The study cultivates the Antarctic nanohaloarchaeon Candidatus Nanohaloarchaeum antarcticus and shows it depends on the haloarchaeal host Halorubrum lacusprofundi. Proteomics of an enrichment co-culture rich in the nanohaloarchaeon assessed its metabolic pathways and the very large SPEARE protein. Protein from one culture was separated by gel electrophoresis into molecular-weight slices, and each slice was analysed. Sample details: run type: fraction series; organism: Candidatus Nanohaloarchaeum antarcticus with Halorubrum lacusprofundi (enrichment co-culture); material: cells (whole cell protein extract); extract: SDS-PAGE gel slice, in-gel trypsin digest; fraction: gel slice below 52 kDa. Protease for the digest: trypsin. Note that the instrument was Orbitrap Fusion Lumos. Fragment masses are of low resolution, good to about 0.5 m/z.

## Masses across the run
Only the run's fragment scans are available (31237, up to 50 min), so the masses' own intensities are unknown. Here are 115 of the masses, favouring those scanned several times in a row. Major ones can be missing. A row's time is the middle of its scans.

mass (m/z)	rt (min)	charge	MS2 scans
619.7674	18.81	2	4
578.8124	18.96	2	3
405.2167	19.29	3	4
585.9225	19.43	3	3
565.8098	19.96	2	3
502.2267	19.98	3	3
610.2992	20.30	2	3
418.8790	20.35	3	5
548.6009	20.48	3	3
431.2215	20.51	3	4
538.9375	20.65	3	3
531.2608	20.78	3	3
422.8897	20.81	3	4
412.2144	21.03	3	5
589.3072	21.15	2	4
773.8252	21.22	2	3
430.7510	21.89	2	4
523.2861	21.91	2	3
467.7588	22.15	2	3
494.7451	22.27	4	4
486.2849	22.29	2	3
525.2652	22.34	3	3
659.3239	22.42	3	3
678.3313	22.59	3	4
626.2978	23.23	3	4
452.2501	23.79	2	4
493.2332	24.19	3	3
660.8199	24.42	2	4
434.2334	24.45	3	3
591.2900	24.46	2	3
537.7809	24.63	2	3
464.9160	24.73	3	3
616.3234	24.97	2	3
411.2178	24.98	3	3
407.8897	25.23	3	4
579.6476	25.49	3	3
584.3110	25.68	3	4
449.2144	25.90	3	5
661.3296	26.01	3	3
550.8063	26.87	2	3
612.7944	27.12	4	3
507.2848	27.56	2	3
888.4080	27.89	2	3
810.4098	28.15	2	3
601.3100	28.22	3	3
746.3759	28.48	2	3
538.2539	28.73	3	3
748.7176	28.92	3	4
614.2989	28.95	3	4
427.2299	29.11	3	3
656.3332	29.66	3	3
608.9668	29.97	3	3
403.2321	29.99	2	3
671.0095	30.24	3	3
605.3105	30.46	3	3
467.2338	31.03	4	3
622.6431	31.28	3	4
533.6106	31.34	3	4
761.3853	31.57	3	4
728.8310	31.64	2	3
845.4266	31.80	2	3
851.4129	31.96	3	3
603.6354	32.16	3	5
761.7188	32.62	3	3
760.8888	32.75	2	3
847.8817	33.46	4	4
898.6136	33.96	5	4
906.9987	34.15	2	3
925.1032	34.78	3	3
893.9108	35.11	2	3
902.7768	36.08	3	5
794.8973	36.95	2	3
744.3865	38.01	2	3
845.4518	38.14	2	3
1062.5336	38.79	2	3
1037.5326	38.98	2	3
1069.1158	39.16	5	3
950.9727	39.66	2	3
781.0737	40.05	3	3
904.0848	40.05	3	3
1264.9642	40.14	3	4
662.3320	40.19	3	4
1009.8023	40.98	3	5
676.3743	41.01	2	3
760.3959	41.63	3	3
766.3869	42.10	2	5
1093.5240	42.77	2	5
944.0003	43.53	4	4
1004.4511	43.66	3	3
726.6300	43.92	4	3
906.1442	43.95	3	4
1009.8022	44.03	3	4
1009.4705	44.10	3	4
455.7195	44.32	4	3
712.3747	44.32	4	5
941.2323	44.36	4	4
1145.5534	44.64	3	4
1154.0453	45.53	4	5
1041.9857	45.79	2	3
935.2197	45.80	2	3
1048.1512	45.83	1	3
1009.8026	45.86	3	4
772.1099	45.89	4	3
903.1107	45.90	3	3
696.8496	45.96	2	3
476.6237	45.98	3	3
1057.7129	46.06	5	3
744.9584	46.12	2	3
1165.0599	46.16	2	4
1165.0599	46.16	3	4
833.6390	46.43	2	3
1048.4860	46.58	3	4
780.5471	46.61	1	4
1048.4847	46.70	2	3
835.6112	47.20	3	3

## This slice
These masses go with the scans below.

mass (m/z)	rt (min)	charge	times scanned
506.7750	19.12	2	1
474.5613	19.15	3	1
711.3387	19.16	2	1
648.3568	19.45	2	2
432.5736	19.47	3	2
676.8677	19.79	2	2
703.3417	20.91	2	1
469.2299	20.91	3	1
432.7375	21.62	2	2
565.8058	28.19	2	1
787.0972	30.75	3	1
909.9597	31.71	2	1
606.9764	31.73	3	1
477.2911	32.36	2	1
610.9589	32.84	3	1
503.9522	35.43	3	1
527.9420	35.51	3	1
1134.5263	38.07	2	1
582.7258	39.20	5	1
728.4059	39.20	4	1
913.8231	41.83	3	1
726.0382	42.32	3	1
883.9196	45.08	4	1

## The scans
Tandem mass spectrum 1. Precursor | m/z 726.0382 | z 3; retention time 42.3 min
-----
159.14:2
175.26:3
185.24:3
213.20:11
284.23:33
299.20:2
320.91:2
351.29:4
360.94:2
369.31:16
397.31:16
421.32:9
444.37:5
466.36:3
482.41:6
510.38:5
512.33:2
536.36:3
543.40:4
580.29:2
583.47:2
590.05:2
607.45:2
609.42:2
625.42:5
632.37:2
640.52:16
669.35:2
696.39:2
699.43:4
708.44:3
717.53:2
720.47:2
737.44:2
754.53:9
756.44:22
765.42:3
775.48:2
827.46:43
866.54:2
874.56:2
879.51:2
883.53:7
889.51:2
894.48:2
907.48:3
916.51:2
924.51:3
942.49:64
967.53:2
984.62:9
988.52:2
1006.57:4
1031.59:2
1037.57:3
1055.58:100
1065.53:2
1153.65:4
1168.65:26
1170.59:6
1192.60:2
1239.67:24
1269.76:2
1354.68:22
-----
Peptide: AGIGVYC(+57.02)WVWTENPVGVLR
Match probability: 90%
Fragment ions: imm W = 159.14, y1 = 175.26, b4 = 299.20, y6++ = 320.91, y3-H2O = 369.31, y4 = 444.37, y6 = 640.52, y7 = 754.53, y8 = 883.53, b8 = 907.48, y9 = 984.62, b9 = 1006.57, y10-NH3 = 1153.65, y10 = 1170.59, b10 = 1192.60, y11 = 1269.76

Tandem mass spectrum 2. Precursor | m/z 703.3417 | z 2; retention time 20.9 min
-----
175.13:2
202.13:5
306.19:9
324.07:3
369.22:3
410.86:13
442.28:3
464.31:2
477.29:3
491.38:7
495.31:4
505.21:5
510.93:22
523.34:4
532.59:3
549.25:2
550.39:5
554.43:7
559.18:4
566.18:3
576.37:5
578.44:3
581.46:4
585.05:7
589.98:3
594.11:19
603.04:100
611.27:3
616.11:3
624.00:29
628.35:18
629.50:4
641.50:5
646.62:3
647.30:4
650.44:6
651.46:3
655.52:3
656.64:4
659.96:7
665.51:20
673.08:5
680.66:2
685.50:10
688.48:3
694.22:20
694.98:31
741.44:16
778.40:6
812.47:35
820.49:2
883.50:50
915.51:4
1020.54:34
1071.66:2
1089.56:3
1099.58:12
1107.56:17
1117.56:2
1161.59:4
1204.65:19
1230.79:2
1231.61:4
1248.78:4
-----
Peptide: SNPSHAALHNAMR
Match probability: 99%
Fragment ions: y1 = 175.13, b2 = 202.13, y2 = 306.19, b4-NH3 = 369.22, y8++ = 442.28, y4 = 491.38, a5 = 495.31, b5-H2O = 505.21, y9++ = 510.93, b5 = 523.34, y10++ = 554.43, b6-H2O = 576.37, y11-H2O++ or b6 = 594.11, y11++ = 603.04, y5-NH3 = 611.27, y5 = 628.35, y5 13C = 629.50, b7-H2O = 647.30, y12++ = 659.96, b7 = 665.51, parent-H2O++ = 694.22, y6 = 741.44, b8 = 778.40, y7 = 812.47, y8 = 883.50, b9 = 915.51, y9 = 1020.54, y10-H2O = 1089.56, y10 = 1107.56, y11 = 1204.65, b12 = 1231.61

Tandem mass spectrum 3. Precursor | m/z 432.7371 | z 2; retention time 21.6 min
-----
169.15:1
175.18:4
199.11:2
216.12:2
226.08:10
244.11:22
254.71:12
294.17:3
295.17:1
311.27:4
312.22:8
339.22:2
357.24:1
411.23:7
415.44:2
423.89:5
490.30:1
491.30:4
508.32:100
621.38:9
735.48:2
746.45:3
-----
Peptide: ENIPVHR
Match probability: 99%
Fragment ions: y1 = 175.18, a2 = 216.12, b2-H2O = 226.08, b2 = 244.11, y4++ = 254.71, y2-H2O = 294.17, y5++ = 311.27, y2 = 312.22, b3-H2O = 339.22, b3 = 357.24, y3 = 411.23, parent-H2O++ = 423.89, y4-NH3 = 491.30, y4 = 508.32, y5 = 621.38

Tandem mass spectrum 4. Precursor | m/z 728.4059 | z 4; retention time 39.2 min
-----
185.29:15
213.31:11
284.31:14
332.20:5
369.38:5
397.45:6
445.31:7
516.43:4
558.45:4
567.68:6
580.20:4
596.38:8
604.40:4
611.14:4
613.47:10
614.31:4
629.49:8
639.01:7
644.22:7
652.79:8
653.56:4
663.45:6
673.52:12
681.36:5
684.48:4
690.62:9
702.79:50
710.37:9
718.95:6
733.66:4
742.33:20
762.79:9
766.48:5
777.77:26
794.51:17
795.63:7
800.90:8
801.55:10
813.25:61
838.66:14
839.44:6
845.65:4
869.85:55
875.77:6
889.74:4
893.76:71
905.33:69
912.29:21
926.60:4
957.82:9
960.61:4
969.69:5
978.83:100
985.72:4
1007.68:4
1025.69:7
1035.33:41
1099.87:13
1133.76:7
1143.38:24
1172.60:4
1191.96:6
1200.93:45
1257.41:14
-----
Peptide: LVALIDSELFAIAAHPDLVERNPHLR with an M+1 precursor
Match probability: 95%
Other candidates: LVALIDSELFAIAAHPDLVERN(+0.98)PHLR 5%
A deamidated peptide is hard to tell from a heavier isotope of the unmodified one.
Fragment ions for the first candidate: a2 = 185.29, y3++ or b2 = 213.31, b3 = 284.31, y11++ = 673.52, y18+++ = 690.62, y12++ = 742.33, y20+++ = 762.79, y13++ = 777.77, y14++ = 813.25, y22+++ = 838.66, y15++ = 869.85, y16++ = 905.33, y17++ = 978.83, y18++ = 1035.33, y19++ = 1099.87, y9 = 1133.76, y20++ = 1143.38, b11 = 1172.60, y21++ = 1200.93, y22++ = 1257.41

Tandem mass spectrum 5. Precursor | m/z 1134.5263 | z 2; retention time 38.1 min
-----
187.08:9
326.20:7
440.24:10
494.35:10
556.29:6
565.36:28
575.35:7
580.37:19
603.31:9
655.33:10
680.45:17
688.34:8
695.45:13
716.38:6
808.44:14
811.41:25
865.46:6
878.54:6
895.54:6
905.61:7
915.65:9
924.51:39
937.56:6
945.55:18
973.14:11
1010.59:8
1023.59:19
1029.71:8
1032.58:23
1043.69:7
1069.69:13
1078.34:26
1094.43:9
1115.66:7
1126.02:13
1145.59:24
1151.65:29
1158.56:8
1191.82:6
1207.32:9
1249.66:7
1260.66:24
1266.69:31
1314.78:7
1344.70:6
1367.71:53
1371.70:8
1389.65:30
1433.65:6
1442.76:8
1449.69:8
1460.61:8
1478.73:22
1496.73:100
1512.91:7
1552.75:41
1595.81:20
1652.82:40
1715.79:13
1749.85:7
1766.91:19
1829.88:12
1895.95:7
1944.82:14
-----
Peptide: IPLDNYYEDLSHLDFEER
Match probability: 99%
Fragment ions: y4 = 580.37, a6 = 688.34, y5 = 695.45, b6 = 716.38, y6 = 808.44, y14++ = 915.65, y7 = 945.55, y15++ = 973.14, y16++ = 1029.71, y8 = 1032.58, y17++ = 1078.34, y9 = 1145.59, y10 = 1260.66, y11-H2O = 1371.70, y11 = 1389.65, b12-H2O = 1442.76, b12 = 1460.61, y12 = 1552.75, y13 = 1715.79, y14 = 1829.88, y15 = 1944.82

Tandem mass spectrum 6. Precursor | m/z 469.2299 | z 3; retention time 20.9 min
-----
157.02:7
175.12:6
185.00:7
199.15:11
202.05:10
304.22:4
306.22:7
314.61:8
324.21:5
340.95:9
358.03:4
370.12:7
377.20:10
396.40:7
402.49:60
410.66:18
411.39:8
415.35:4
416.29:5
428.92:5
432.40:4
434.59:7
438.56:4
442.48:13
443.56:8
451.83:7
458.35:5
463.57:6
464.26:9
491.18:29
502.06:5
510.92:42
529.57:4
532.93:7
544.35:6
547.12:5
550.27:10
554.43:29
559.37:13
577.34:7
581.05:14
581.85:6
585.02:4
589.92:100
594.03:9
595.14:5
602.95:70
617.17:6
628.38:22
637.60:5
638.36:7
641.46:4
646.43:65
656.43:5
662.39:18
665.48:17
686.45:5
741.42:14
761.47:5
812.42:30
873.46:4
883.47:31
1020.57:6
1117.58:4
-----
The same neutral mass as scan 2, in a different charge state and at about the same time. Recurring here: scan 2's y6, y7, y8, y8++, y9, y9++, y10++ and y11++.
Peptide: SNPSHAALHNAMR
Match probability: 99%
Fragment ions: y1 = 175.12, b2 = 202.05, y2 = 306.22, y5++ = 314.61, y9+++ = 340.95, y3 = 377.20, y11+++ = 402.49, y8++ = 442.48, b9++ = 458.35, y4 = 491.18, y9++ = 510.92, y10++ = 554.43, y11-H2O++ = 594.03, y11++ = 602.95, y5 = 628.38, y6 = 741.42, y7 = 812.42, y8 = 883.47, y9 = 1020.57

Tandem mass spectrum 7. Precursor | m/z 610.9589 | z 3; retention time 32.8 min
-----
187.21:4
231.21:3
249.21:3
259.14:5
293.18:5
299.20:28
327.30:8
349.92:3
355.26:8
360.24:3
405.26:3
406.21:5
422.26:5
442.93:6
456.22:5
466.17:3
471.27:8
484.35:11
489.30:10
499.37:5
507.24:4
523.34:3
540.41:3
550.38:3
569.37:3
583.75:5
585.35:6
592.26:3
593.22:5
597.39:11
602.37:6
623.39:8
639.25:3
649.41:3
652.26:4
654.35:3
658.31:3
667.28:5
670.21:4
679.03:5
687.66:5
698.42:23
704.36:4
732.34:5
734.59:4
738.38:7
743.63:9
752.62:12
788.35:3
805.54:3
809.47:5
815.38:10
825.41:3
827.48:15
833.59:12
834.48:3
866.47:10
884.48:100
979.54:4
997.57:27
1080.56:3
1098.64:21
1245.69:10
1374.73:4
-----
Peptide: YYEEFTIGETIEHAK with an M+1 precursor
Match probability: 99%
Fragment ions: a2 or y5++ = 299.20, b2 or y9-H2O+++ = 327.30, y6++ = 349.92, y3 = 355.26, y8++ = 442.93, b3 = 456.22, y4 = 484.35, y9++ = 499.37, b4 = 585.35, y5 = 597.39, y11++ = 623.39, y6 = 698.42, a5 = 704.36, b5 = 732.34, b12++ = 738.38, y13-H2O++ = 743.63, y13++ = 752.62, y7-H2O = 809.47, b6-H2O = 815.38, y7 = 827.48, b14-H2O++ = 833.59, y8-H2O = 866.47, y8 = 884.48, y9-H2O = 979.54, y9 = 997.57, y10 = 1098.64, y11 = 1245.69, y12 = 1374.73

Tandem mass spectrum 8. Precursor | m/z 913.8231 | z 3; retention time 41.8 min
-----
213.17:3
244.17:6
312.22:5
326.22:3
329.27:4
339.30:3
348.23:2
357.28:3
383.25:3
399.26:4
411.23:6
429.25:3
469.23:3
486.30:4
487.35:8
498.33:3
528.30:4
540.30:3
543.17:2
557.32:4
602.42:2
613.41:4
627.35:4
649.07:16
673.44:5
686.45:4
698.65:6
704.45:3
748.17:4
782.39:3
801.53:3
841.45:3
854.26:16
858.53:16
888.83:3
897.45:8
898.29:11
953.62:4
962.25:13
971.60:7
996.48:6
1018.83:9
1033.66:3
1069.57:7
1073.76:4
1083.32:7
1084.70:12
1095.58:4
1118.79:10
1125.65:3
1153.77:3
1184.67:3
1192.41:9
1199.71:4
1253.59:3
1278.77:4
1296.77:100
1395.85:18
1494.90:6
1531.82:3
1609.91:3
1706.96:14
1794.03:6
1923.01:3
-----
Peptide: SVGLFAEIESPDVVPDLIGKADAQLR
Match probability: 99%
Fragment ions: b3 = 244.17, a4 = 329.27, b4-H2O = 339.30, b4 = 357.28, y3-NH3 = 399.26, y4-H2O = 469.23, y4 = 487.35, b6-H2O = 557.32, y5 = 602.42, y12++ = 649.07, y6 = 673.44, b7-H2O = 686.45, y13++ = 698.65, b7 = 704.45, y14++ = 748.17, y7 = 801.53, y8-NH3 = 841.45, y16++ = 854.26, y8 = 858.53, y17++ = 897.45, y18++ = 962.25, y9 = 971.60, y19++ = 1018.83, b10 = 1033.66, b21++ = 1069.57, y20++ = 1083.32, y10 = 1084.70, y21++ = 1118.79, b23-H2O++ = 1153.77, y22++ = 1192.41, y11 = 1199.71, y12-H2O = 1278.77, y12 = 1296.77, y13 = 1395.85, y14 = 1494.90, y15 = 1609.91, y16 = 1706.96, y17 = 1794.03, y18 = 1923.01

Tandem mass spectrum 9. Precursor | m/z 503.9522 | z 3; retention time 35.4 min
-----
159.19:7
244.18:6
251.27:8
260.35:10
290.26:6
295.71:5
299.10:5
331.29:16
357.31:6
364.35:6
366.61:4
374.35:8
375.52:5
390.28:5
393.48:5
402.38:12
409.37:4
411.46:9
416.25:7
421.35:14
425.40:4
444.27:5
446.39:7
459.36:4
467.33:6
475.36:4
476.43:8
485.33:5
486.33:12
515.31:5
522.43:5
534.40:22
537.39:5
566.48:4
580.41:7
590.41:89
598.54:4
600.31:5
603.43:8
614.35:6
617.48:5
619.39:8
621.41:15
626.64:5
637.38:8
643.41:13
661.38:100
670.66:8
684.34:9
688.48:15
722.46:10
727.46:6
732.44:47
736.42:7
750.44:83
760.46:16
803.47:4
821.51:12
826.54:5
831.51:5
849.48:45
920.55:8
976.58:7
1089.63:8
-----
Peptide: GLIHISEVASGWIK
Match probability: 99%
Fragment ions: imm W = 159.19, y2 = 260.35, y5++ = 295.71, y6++ = 331.29, b4 = 421.35, b8++ = 425.40, y3 = 446.39, y4-NH3 = 486.33, b5 = 534.40, y5 = 590.41, b6-H2O = 603.43, b6 = 621.41, y6-H2O = 643.41, y6 = 661.38, a7 = 722.46, b7-H2O = 732.44, b7 = 750.44, y7 = 760.46, a8 = 821.51, b8-H2O = 831.51, b8 = 849.48, b9 = 920.55, y9 = 976.58, y10 = 1089.63

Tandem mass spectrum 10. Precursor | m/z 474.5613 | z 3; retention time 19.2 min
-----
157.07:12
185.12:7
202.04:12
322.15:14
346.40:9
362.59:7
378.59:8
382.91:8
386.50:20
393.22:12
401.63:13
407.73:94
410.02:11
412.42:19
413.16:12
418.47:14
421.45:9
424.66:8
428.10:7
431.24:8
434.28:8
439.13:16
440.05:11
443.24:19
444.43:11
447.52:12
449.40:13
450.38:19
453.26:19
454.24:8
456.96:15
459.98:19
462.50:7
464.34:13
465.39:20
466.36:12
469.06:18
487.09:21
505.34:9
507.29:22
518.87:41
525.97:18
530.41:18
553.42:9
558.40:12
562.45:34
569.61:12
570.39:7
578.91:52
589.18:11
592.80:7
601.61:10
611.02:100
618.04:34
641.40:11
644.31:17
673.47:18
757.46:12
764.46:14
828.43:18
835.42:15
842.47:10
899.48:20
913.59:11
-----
Relative to scan 2, this peptide measures about 15.99 Da heavier. The peaks in common include that scan's b2. Shifted by that mass: that scan's y2 to 322.15, y4 to 507.29, y5 to 644.31, y6 to 757.46, y7 to 828.43.
Peptide: SNPSHAALHNAM(+15.99)R
Match probability: 99%
Fragment ions: b2-NH3 = 185.12, b2 = 202.04, y2 = 322.15, y3 = 393.22, y11+++ = 407.73, b9-H2O++ = 449.40, y8++ = 450.38, y4 = 507.29, y9++ = 518.87, y10++ = 562.45, y11++ = 611.02, y5 = 644.31, y6 = 757.46, y7 = 828.43, y8 = 899.48

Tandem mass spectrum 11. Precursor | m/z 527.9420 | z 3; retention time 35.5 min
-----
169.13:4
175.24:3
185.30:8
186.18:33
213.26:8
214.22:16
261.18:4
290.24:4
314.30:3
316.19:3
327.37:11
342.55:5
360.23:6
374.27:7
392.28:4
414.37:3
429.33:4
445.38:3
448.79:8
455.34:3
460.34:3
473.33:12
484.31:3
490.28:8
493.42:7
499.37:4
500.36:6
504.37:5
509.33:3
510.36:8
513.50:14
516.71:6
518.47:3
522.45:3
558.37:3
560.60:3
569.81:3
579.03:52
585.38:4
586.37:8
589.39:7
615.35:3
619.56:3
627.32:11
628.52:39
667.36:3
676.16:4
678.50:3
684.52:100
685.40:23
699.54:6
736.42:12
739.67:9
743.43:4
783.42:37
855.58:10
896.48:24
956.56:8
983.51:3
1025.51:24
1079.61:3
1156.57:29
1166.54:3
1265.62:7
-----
Peptide: NVLVMELVGHAEDR
Match probability: 99%
Fragment ions: y1 = 175.24, a2 = 186.18, b2 = 214.22, y2 = 290.24, y5++ = 314.30, b3 = 327.37, y7++ = 392.28, y8++ = 448.79, y4-NH3 = 473.33, y4 = 490.28, y9++ = 513.50, y10-H2O++ = 569.81, y10++ = 579.03, y5 = 627.32, y11++ = 628.52, y6-NH3 = 667.36, y6 = 684.52, y6 13C = 685.40, y7 = 783.42, y8 = 896.48, y9 = 1025.51, y10 = 1156.57

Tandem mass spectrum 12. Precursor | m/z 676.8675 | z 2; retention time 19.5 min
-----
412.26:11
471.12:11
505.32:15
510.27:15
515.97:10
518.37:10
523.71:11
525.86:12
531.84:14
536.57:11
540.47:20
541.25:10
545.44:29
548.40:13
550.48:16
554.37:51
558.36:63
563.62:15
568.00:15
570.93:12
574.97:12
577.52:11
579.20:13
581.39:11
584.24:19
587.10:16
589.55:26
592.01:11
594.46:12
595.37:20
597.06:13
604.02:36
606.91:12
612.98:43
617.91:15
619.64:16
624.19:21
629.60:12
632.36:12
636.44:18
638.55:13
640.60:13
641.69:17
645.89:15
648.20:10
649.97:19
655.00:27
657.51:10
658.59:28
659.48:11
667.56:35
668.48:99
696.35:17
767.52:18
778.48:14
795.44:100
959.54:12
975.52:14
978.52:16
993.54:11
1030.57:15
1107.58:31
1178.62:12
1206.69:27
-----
Peptide: KH(+57.02)ASSQVPTNVK
Match probability: 70%
Other candidates: none of these 30%
Fragment ions: y10++ = 515.97, b10++ = 554.37, y5 = 558.36, b11++ or y11-H2O++ = 604.02, y11++ = 612.98, y6 = 657.51, parent-H2O++ = 667.56, b6 = 696.35, b7 = 795.44, y9 = 959.54, b9-H2O = 975.52, b9 = 993.54, y10 = 1030.57, b10 = 1107.58, b11 = 1206.69

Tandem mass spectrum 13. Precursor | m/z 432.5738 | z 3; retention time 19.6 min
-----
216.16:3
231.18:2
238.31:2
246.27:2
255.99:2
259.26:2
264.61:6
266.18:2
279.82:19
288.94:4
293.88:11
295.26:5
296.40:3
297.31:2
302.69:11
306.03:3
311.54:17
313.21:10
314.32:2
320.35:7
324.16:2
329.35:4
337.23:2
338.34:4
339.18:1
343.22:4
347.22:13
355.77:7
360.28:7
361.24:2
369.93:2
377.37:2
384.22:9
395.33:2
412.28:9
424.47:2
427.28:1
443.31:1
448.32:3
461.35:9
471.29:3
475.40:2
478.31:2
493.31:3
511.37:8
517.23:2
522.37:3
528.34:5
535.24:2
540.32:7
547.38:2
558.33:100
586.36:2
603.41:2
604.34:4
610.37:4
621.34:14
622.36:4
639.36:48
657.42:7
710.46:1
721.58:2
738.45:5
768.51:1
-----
Peptide: KHASSQVPTNVK
Match probability: 99%
Fragment ions: b2 = 266.18, y5++ = 279.82, b6-H2O++ or b6-NH3++ = 311.54, b9+++ = 313.21, y6++ = 329.35, b3 = 337.23, y3-NH3 = 343.22, y3 = 360.28, y3 13C = 361.24, b7++ = 369.93, y4 = 461.35, b5-H2O = 493.31, b5 = 511.37, y5-H2O = 540.32, y5 = 558.33, b6-H2O = 621.34, b6 = 639.36, y6 = 657.42, b7 = 738.45

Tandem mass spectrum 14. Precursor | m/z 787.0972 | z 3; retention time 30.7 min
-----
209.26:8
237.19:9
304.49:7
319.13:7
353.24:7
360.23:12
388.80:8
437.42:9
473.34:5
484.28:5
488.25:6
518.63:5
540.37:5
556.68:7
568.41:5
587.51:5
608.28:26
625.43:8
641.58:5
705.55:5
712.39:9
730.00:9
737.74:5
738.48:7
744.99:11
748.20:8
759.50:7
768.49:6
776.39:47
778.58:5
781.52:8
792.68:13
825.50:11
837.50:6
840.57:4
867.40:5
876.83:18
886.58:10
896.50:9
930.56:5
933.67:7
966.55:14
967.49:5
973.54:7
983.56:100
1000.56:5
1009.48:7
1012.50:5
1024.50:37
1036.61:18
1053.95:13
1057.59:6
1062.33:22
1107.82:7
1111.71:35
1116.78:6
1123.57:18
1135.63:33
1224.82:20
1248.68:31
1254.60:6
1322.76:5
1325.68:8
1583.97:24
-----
Peptide: HVQENPAPYVIKPLGEVQNVK
Match probability: 99%
Fragment ions: a2 = 209.26, b2 = 237.19, b6++ = 353.24, y3 = 360.23, b7++ = 388.80, b8++ = 437.42, y4 = 488.25, y10++ = 556.68, b10++ = 568.41, y5 = 587.51, b5 = 608.28, b7 = 776.39, parent-H2O+++ = 781.52, y14++ = 792.68, y16++ = 876.83, y8 = 886.58, y17++ = 933.67, y9-NH3 = 966.55, y9-NH3 13C = 967.49, y9 = 983.56, b18++ = 1000.56, b9 = 1036.61, b19++ = 1057.59, y19++ = 1062.33, y10 or y20++ = 1111.71, b10 = 1135.63, y11 = 1224.82, b11 = 1248.68, y14 = 1583.97

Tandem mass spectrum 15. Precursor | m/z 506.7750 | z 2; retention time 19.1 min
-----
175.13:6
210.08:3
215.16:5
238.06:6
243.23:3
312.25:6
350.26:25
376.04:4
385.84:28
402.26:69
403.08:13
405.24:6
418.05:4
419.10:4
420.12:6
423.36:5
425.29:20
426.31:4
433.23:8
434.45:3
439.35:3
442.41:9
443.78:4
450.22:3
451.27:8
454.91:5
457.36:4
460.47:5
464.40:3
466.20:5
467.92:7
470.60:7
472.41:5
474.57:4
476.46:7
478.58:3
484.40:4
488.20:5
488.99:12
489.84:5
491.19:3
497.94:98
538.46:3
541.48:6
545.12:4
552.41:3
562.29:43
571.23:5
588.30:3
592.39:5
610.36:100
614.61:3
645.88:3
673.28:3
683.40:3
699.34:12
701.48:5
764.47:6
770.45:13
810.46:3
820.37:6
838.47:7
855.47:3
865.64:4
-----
Peptide: ELAHHLHR
Match probability: 50%
Other candidates: EIAHHLHR 50%
Leucine and isoleucine cannot be told apart here.
Fragment ions for the first candidate: y1 = 175.13, a2 = 215.16, b2 = 243.23, y2 = 312.25, y5++ = 350.26, y6++ = 385.84, y3 = 425.29, y3 13C = 426.31, b4-H2O = 433.23, y7++ = 442.41, b4 = 451.27, parent-H2O++ = 497.94, y4 = 562.29, b5 = 588.30, b6-H2O = 683.40, y5 = 699.34, b6 = 701.48, y6 = 770.45, a7 = 810.46, b7-H2O = 820.37, b7 = 838.47

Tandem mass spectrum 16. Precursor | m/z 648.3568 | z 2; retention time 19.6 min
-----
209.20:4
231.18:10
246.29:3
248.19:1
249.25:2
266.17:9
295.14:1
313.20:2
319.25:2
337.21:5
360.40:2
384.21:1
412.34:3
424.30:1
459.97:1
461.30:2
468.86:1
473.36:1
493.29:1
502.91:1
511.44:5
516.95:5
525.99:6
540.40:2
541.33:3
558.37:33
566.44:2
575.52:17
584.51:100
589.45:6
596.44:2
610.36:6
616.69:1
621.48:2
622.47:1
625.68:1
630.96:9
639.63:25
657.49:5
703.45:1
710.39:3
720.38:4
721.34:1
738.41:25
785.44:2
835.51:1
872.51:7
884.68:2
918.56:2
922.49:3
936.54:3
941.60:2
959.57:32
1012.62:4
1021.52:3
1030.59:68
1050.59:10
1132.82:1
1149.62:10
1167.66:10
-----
The same neutral mass as scan 13, in a different charge state and at about the same time. Shared peaks include scan 13's b2, b3, b5, b7, y3, y4, y5 and y6.
Peptide: KHASSQVPTNVK
Match probability: 99%
Fragment ions: y2 = 246.29, b2 = 266.17, b3 = 337.21, y3 = 360.40, y4 = 461.30, b5 = 511.44, y5-NH3 = 541.33, y5 = 558.37, b11++ or y11-H2O++ = 575.52, y11++ = 584.51, b6-H2O = 621.48, b6-H2O 13C = 622.47, parent-H2O++ = 639.63, y6 = 657.49, a7 = 710.39, b7-H2O = 720.38, b7 = 738.41, y7 = 785.44, b8 = 835.51, y8 = 872.51, b9 = 936.54, y9 = 959.57, y10-H2O = 1012.62, y10 = 1030.59, b10 = 1050.59, b11 = 1149.62, y11 = 1167.66

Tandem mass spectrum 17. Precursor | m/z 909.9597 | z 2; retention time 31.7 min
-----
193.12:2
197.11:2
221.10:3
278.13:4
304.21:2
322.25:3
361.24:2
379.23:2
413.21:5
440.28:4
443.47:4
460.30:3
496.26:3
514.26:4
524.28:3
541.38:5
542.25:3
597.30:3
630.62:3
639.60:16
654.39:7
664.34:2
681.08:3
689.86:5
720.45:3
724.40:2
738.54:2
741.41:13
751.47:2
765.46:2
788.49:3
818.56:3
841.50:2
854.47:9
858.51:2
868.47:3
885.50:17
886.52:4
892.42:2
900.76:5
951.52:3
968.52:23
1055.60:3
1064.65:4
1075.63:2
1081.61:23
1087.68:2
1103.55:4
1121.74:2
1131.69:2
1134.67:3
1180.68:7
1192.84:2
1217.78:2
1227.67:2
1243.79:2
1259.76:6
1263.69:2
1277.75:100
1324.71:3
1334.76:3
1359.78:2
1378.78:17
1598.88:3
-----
Peptide: GYGYTPVLNLSGHGVER
Match probability: 99%
Fragment ions: a2 = 193.12, b2 = 221.10, b3 = 278.13, y2 = 304.21, a4 = 413.21, y4 = 460.30, a5 = 514.26, b5-H2O = 524.28, y10++ = 541.38, b5 = 542.25, y5 = 597.30, y12++ = 639.60, y6 = 654.39, y13++ = 689.86, b7-H2O = 720.45, y7-NH3 = 724.40, y7 = 741.41, y8 = 854.47, y9-NH3 = 951.52, y9 = 968.52, y10-NH3 = 1064.65, y10 = 1081.61, y11 = 1180.68, y12-H2O = 1259.76, y12 = 1277.75, b13 = 1359.78, y13 = 1378.78, y15 = 1598.88

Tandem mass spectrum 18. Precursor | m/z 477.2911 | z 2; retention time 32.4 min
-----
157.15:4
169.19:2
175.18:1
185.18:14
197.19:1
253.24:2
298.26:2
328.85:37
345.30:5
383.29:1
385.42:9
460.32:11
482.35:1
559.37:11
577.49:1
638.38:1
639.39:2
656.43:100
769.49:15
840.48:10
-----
Peptide: LALPVDAVR
Match probability: 99%
Fragment ions: y1 = 175.18, b2 = 185.18, b3 = 298.26, y6++ = 328.85, y3 = 345.30, y7++ = 385.42, y4 = 460.32, y5 = 559.37, y6-H2O = 638.38, y6-NH3 = 639.39, y6 = 656.43, y7 = 769.49, y8 = 840.48

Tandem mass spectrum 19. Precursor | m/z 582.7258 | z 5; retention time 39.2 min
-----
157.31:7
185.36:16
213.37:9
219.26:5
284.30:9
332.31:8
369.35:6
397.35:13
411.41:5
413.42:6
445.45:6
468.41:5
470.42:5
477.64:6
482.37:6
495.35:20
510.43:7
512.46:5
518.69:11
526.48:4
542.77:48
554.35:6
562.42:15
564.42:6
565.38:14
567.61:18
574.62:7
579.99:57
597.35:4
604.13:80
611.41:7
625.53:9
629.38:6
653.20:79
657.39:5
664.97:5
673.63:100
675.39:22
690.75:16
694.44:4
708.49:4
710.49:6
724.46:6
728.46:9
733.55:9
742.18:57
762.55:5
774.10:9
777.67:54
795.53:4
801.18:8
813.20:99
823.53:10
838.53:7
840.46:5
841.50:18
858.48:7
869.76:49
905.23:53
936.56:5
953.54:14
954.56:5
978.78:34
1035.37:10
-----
Peptide: LVALIDSELFAIAAHPDLVERNPHLR
Match probability: 99%
Fragment ions: a2 = 185.36, y3++ or b2 = 213.37, b3 = 284.30, b4 = 397.35, b5 = 510.43, y13+++ = 518.69, y14+++ = 542.77, y9++ = 567.61, y15+++ = 579.99, y16+++ = 604.13, b6 = 625.53, y11++ = 673.63, y18+++ = 690.75, b7-H2O = 694.44, y19+++ = 733.55, y12++ = 742.18, b15-H2O++ = 774.10, y13++ = 777.67, y14++ = 813.20, b8 = 841.50, y15++ = 869.76, y16++ = 905.23, y17++ = 978.78, y18++ = 1035.37

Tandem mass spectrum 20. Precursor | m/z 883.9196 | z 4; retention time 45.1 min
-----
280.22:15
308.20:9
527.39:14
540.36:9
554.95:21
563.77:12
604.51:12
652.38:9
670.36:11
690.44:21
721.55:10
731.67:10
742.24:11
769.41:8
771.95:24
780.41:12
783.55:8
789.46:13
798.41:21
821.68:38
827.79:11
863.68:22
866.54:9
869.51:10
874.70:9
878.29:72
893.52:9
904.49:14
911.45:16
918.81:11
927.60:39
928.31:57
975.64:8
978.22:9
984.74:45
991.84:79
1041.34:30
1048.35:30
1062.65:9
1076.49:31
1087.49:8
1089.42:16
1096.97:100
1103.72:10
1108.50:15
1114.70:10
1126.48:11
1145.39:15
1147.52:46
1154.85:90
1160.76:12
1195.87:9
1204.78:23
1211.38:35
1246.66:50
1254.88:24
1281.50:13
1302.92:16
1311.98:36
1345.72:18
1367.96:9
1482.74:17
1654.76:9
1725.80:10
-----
Peptide: C(+57.02)FSSGMGAINTVLNLLEAGDHVVAGDDVYGGTHR
Match probability: 99%
Fragment ions: a2 = 280.22, b2 = 308.20, y5 = 527.39, b11++ = 563.77, b6 = 670.36, y6 = 690.44, b8-H2O = 780.41, b15++ = 783.55, y7 = 789.46, b8 = 798.41, y17++ = 863.68, b9-H2O = 893.52, y8 = 904.49, b9 = 911.45, y18++ = 928.31, y19-H2O++ = 975.64, y19++ = 984.74, y20++ = 1041.34, y10 = 1076.49, b11-H2O = 1108.50, b11 = 1126.48, y11 = 1147.52, y22++ = 1154.85, y12 = 1246.66, y24++ = 1254.88, y25-H2O++ = 1302.92, y25++ = 1311.98, y13 = 1345.72, y14 = 1482.74, y16 = 1654.76, y17 = 1725.80

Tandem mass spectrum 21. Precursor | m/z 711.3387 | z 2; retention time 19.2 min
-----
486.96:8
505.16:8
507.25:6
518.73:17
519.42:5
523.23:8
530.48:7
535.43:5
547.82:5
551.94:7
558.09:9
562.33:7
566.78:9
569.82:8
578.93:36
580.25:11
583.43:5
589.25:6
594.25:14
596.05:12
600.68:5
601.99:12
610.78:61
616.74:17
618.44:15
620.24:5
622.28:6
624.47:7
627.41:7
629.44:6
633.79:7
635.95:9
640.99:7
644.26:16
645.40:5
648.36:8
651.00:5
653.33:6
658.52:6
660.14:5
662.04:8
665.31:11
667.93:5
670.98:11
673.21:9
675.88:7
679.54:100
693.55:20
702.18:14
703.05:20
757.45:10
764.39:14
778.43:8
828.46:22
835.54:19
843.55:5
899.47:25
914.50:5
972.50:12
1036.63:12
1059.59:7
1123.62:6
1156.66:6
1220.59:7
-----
Same neutral mass as scan 10, at another charge and at about the same time. Shared peaks include that scan's y4, y5, y6, y7, y8, y9++, y10++ and y11++.
Peptide: SNPSHAALHNAM(+15.99)R
Match probability: 99%
Fragment ions: b5-H2O = 505.16, y4 = 507.25, y9++ = 518.73, b5 = 523.23, y10++ = 562.33, b6 = 594.25, y11-H2O++ = 601.99, y11++ = 610.78, y5 = 644.26, y5 13C = 645.40, b7-NH3 = 648.36, b7 = 665.31, y12++ = 667.93, parent-H2O++ = 702.18, y6 = 757.45, b8 = 778.43, y7 = 828.46, y8 = 899.47, y9 = 1036.63, y10 = 1123.62, y11 = 1220.59

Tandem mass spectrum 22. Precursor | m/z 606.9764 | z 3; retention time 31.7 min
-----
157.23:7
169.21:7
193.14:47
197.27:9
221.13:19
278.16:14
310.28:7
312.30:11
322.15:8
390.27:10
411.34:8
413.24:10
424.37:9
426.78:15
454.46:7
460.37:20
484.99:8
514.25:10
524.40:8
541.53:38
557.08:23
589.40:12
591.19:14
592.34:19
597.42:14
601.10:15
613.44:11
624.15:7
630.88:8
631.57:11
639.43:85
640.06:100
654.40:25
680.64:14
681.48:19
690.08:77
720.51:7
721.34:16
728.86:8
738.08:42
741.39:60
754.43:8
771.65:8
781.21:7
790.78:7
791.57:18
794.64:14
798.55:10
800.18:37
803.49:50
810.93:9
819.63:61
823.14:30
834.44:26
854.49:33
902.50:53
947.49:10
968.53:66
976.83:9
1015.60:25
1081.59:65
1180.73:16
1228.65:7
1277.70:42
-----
Same neutral mass as scan 17, in a different charge state and at about the same time. Recurring here: scan 17's y8, y9, y10, y10++, y11, y12, y12++ and y13++.
Peptide: GYGYTPVLNLSGHGVER
Match probability: 99%
Fragment ions: y1-H2O = 157.23, a2 = 193.14, b2 = 221.13, b3 = 278.16, a4 = 413.24, y4 = 460.37, y9++ = 484.99, a5 = 514.25, y10++ = 541.53, y11++ = 591.19, y5 = 597.42, parent-H2O+++ = 601.10, y12++ = 639.43, y6 = 654.40, b13++ = 680.64, y13++ = 690.08, b7-H2O = 720.51, y7 = 741.39, y14++ = 771.65, y15++ = 800.18, b16++ = 823.14, y8 = 854.49, b9-H2O = 947.49, y9 = 968.53, y10 = 1081.59, y11 = 1180.73, y12 = 1277.70

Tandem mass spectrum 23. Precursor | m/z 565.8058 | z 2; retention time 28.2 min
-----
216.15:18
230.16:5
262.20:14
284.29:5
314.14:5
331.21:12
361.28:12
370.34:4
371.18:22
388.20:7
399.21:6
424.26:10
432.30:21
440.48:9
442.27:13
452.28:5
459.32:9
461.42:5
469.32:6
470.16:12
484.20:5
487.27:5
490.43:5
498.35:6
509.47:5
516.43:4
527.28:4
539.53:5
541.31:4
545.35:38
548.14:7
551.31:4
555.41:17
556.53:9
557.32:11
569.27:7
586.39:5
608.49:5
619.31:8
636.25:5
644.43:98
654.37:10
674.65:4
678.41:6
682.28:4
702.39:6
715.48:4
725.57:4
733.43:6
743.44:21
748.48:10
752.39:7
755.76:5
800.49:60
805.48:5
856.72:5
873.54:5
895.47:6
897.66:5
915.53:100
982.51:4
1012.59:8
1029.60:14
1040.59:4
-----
Peptide: TNDGVVLAVDK
Match probability: 99%
Fragment ions: b2 = 216.15, y2 = 262.20, b3-NH3 = 314.14, b3 = 331.21, y3 = 361.28, b4-NH3 = 371.18, b4 = 388.20, y4 = 432.30, b5-H2O = 469.32, b5-NH3 = 470.16, b5 = 487.27, y5-H2O = 527.28, y5 = 545.35, b6-NH3 = 569.27, b6 = 586.39, y6 = 644.43, y7-H2O = 725.57, y7 = 743.44, b8-H2O = 752.39, y8 = 800.49, y9 = 915.53, y10-NH3 = 1012.59, y10 = 1029.60

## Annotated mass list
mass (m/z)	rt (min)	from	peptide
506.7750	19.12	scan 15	ELAHHLHR (I or L uncertain)
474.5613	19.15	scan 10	SNPSHAALHNAM(+15.99)R
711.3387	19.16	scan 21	SNPSHAALHNAM(+15.99)R
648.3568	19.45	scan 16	KHASSQVPTNVK
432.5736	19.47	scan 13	KHASSQVPTNVK
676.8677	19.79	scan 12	KH(+57.02)ASSQVPTNVK (uncertain)
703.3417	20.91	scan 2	SNPSHAALHNAMR
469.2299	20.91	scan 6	SNPSHAALHNAMR
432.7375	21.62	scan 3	ENIPVHR
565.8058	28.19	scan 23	TNDGVVLAVDK
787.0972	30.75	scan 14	HVQENPAPYVIKPLGEVQNVK
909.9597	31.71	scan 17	GYGYTPVLNLSGHGVER
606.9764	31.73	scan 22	GYGYTPVLNLSGHGVER
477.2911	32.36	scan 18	LALPVDAVR
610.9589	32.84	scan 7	YYEEFTIGETIEHAK with an M+1 precursor
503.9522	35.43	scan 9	GLIHISEVASGWIK
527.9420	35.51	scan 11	NVLVMELVGHAEDR
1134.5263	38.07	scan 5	IPLDNYYEDLSHLDFEER
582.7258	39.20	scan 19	LVALIDSELFAIAAHPDLVERNPHLR
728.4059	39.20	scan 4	LVALIDSELFAIAAHPDLVERNPHLR with an M+1 precursor
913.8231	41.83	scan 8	SVGLFAEIESPDVVPDLIGKADAQLR
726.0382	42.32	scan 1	AGIGVYC(+57.02)WVWTENPVGVLR
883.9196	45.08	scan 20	C(+57.02)FSSGMGAINTVLNLLEAGDHVVAGDDVYGGTHR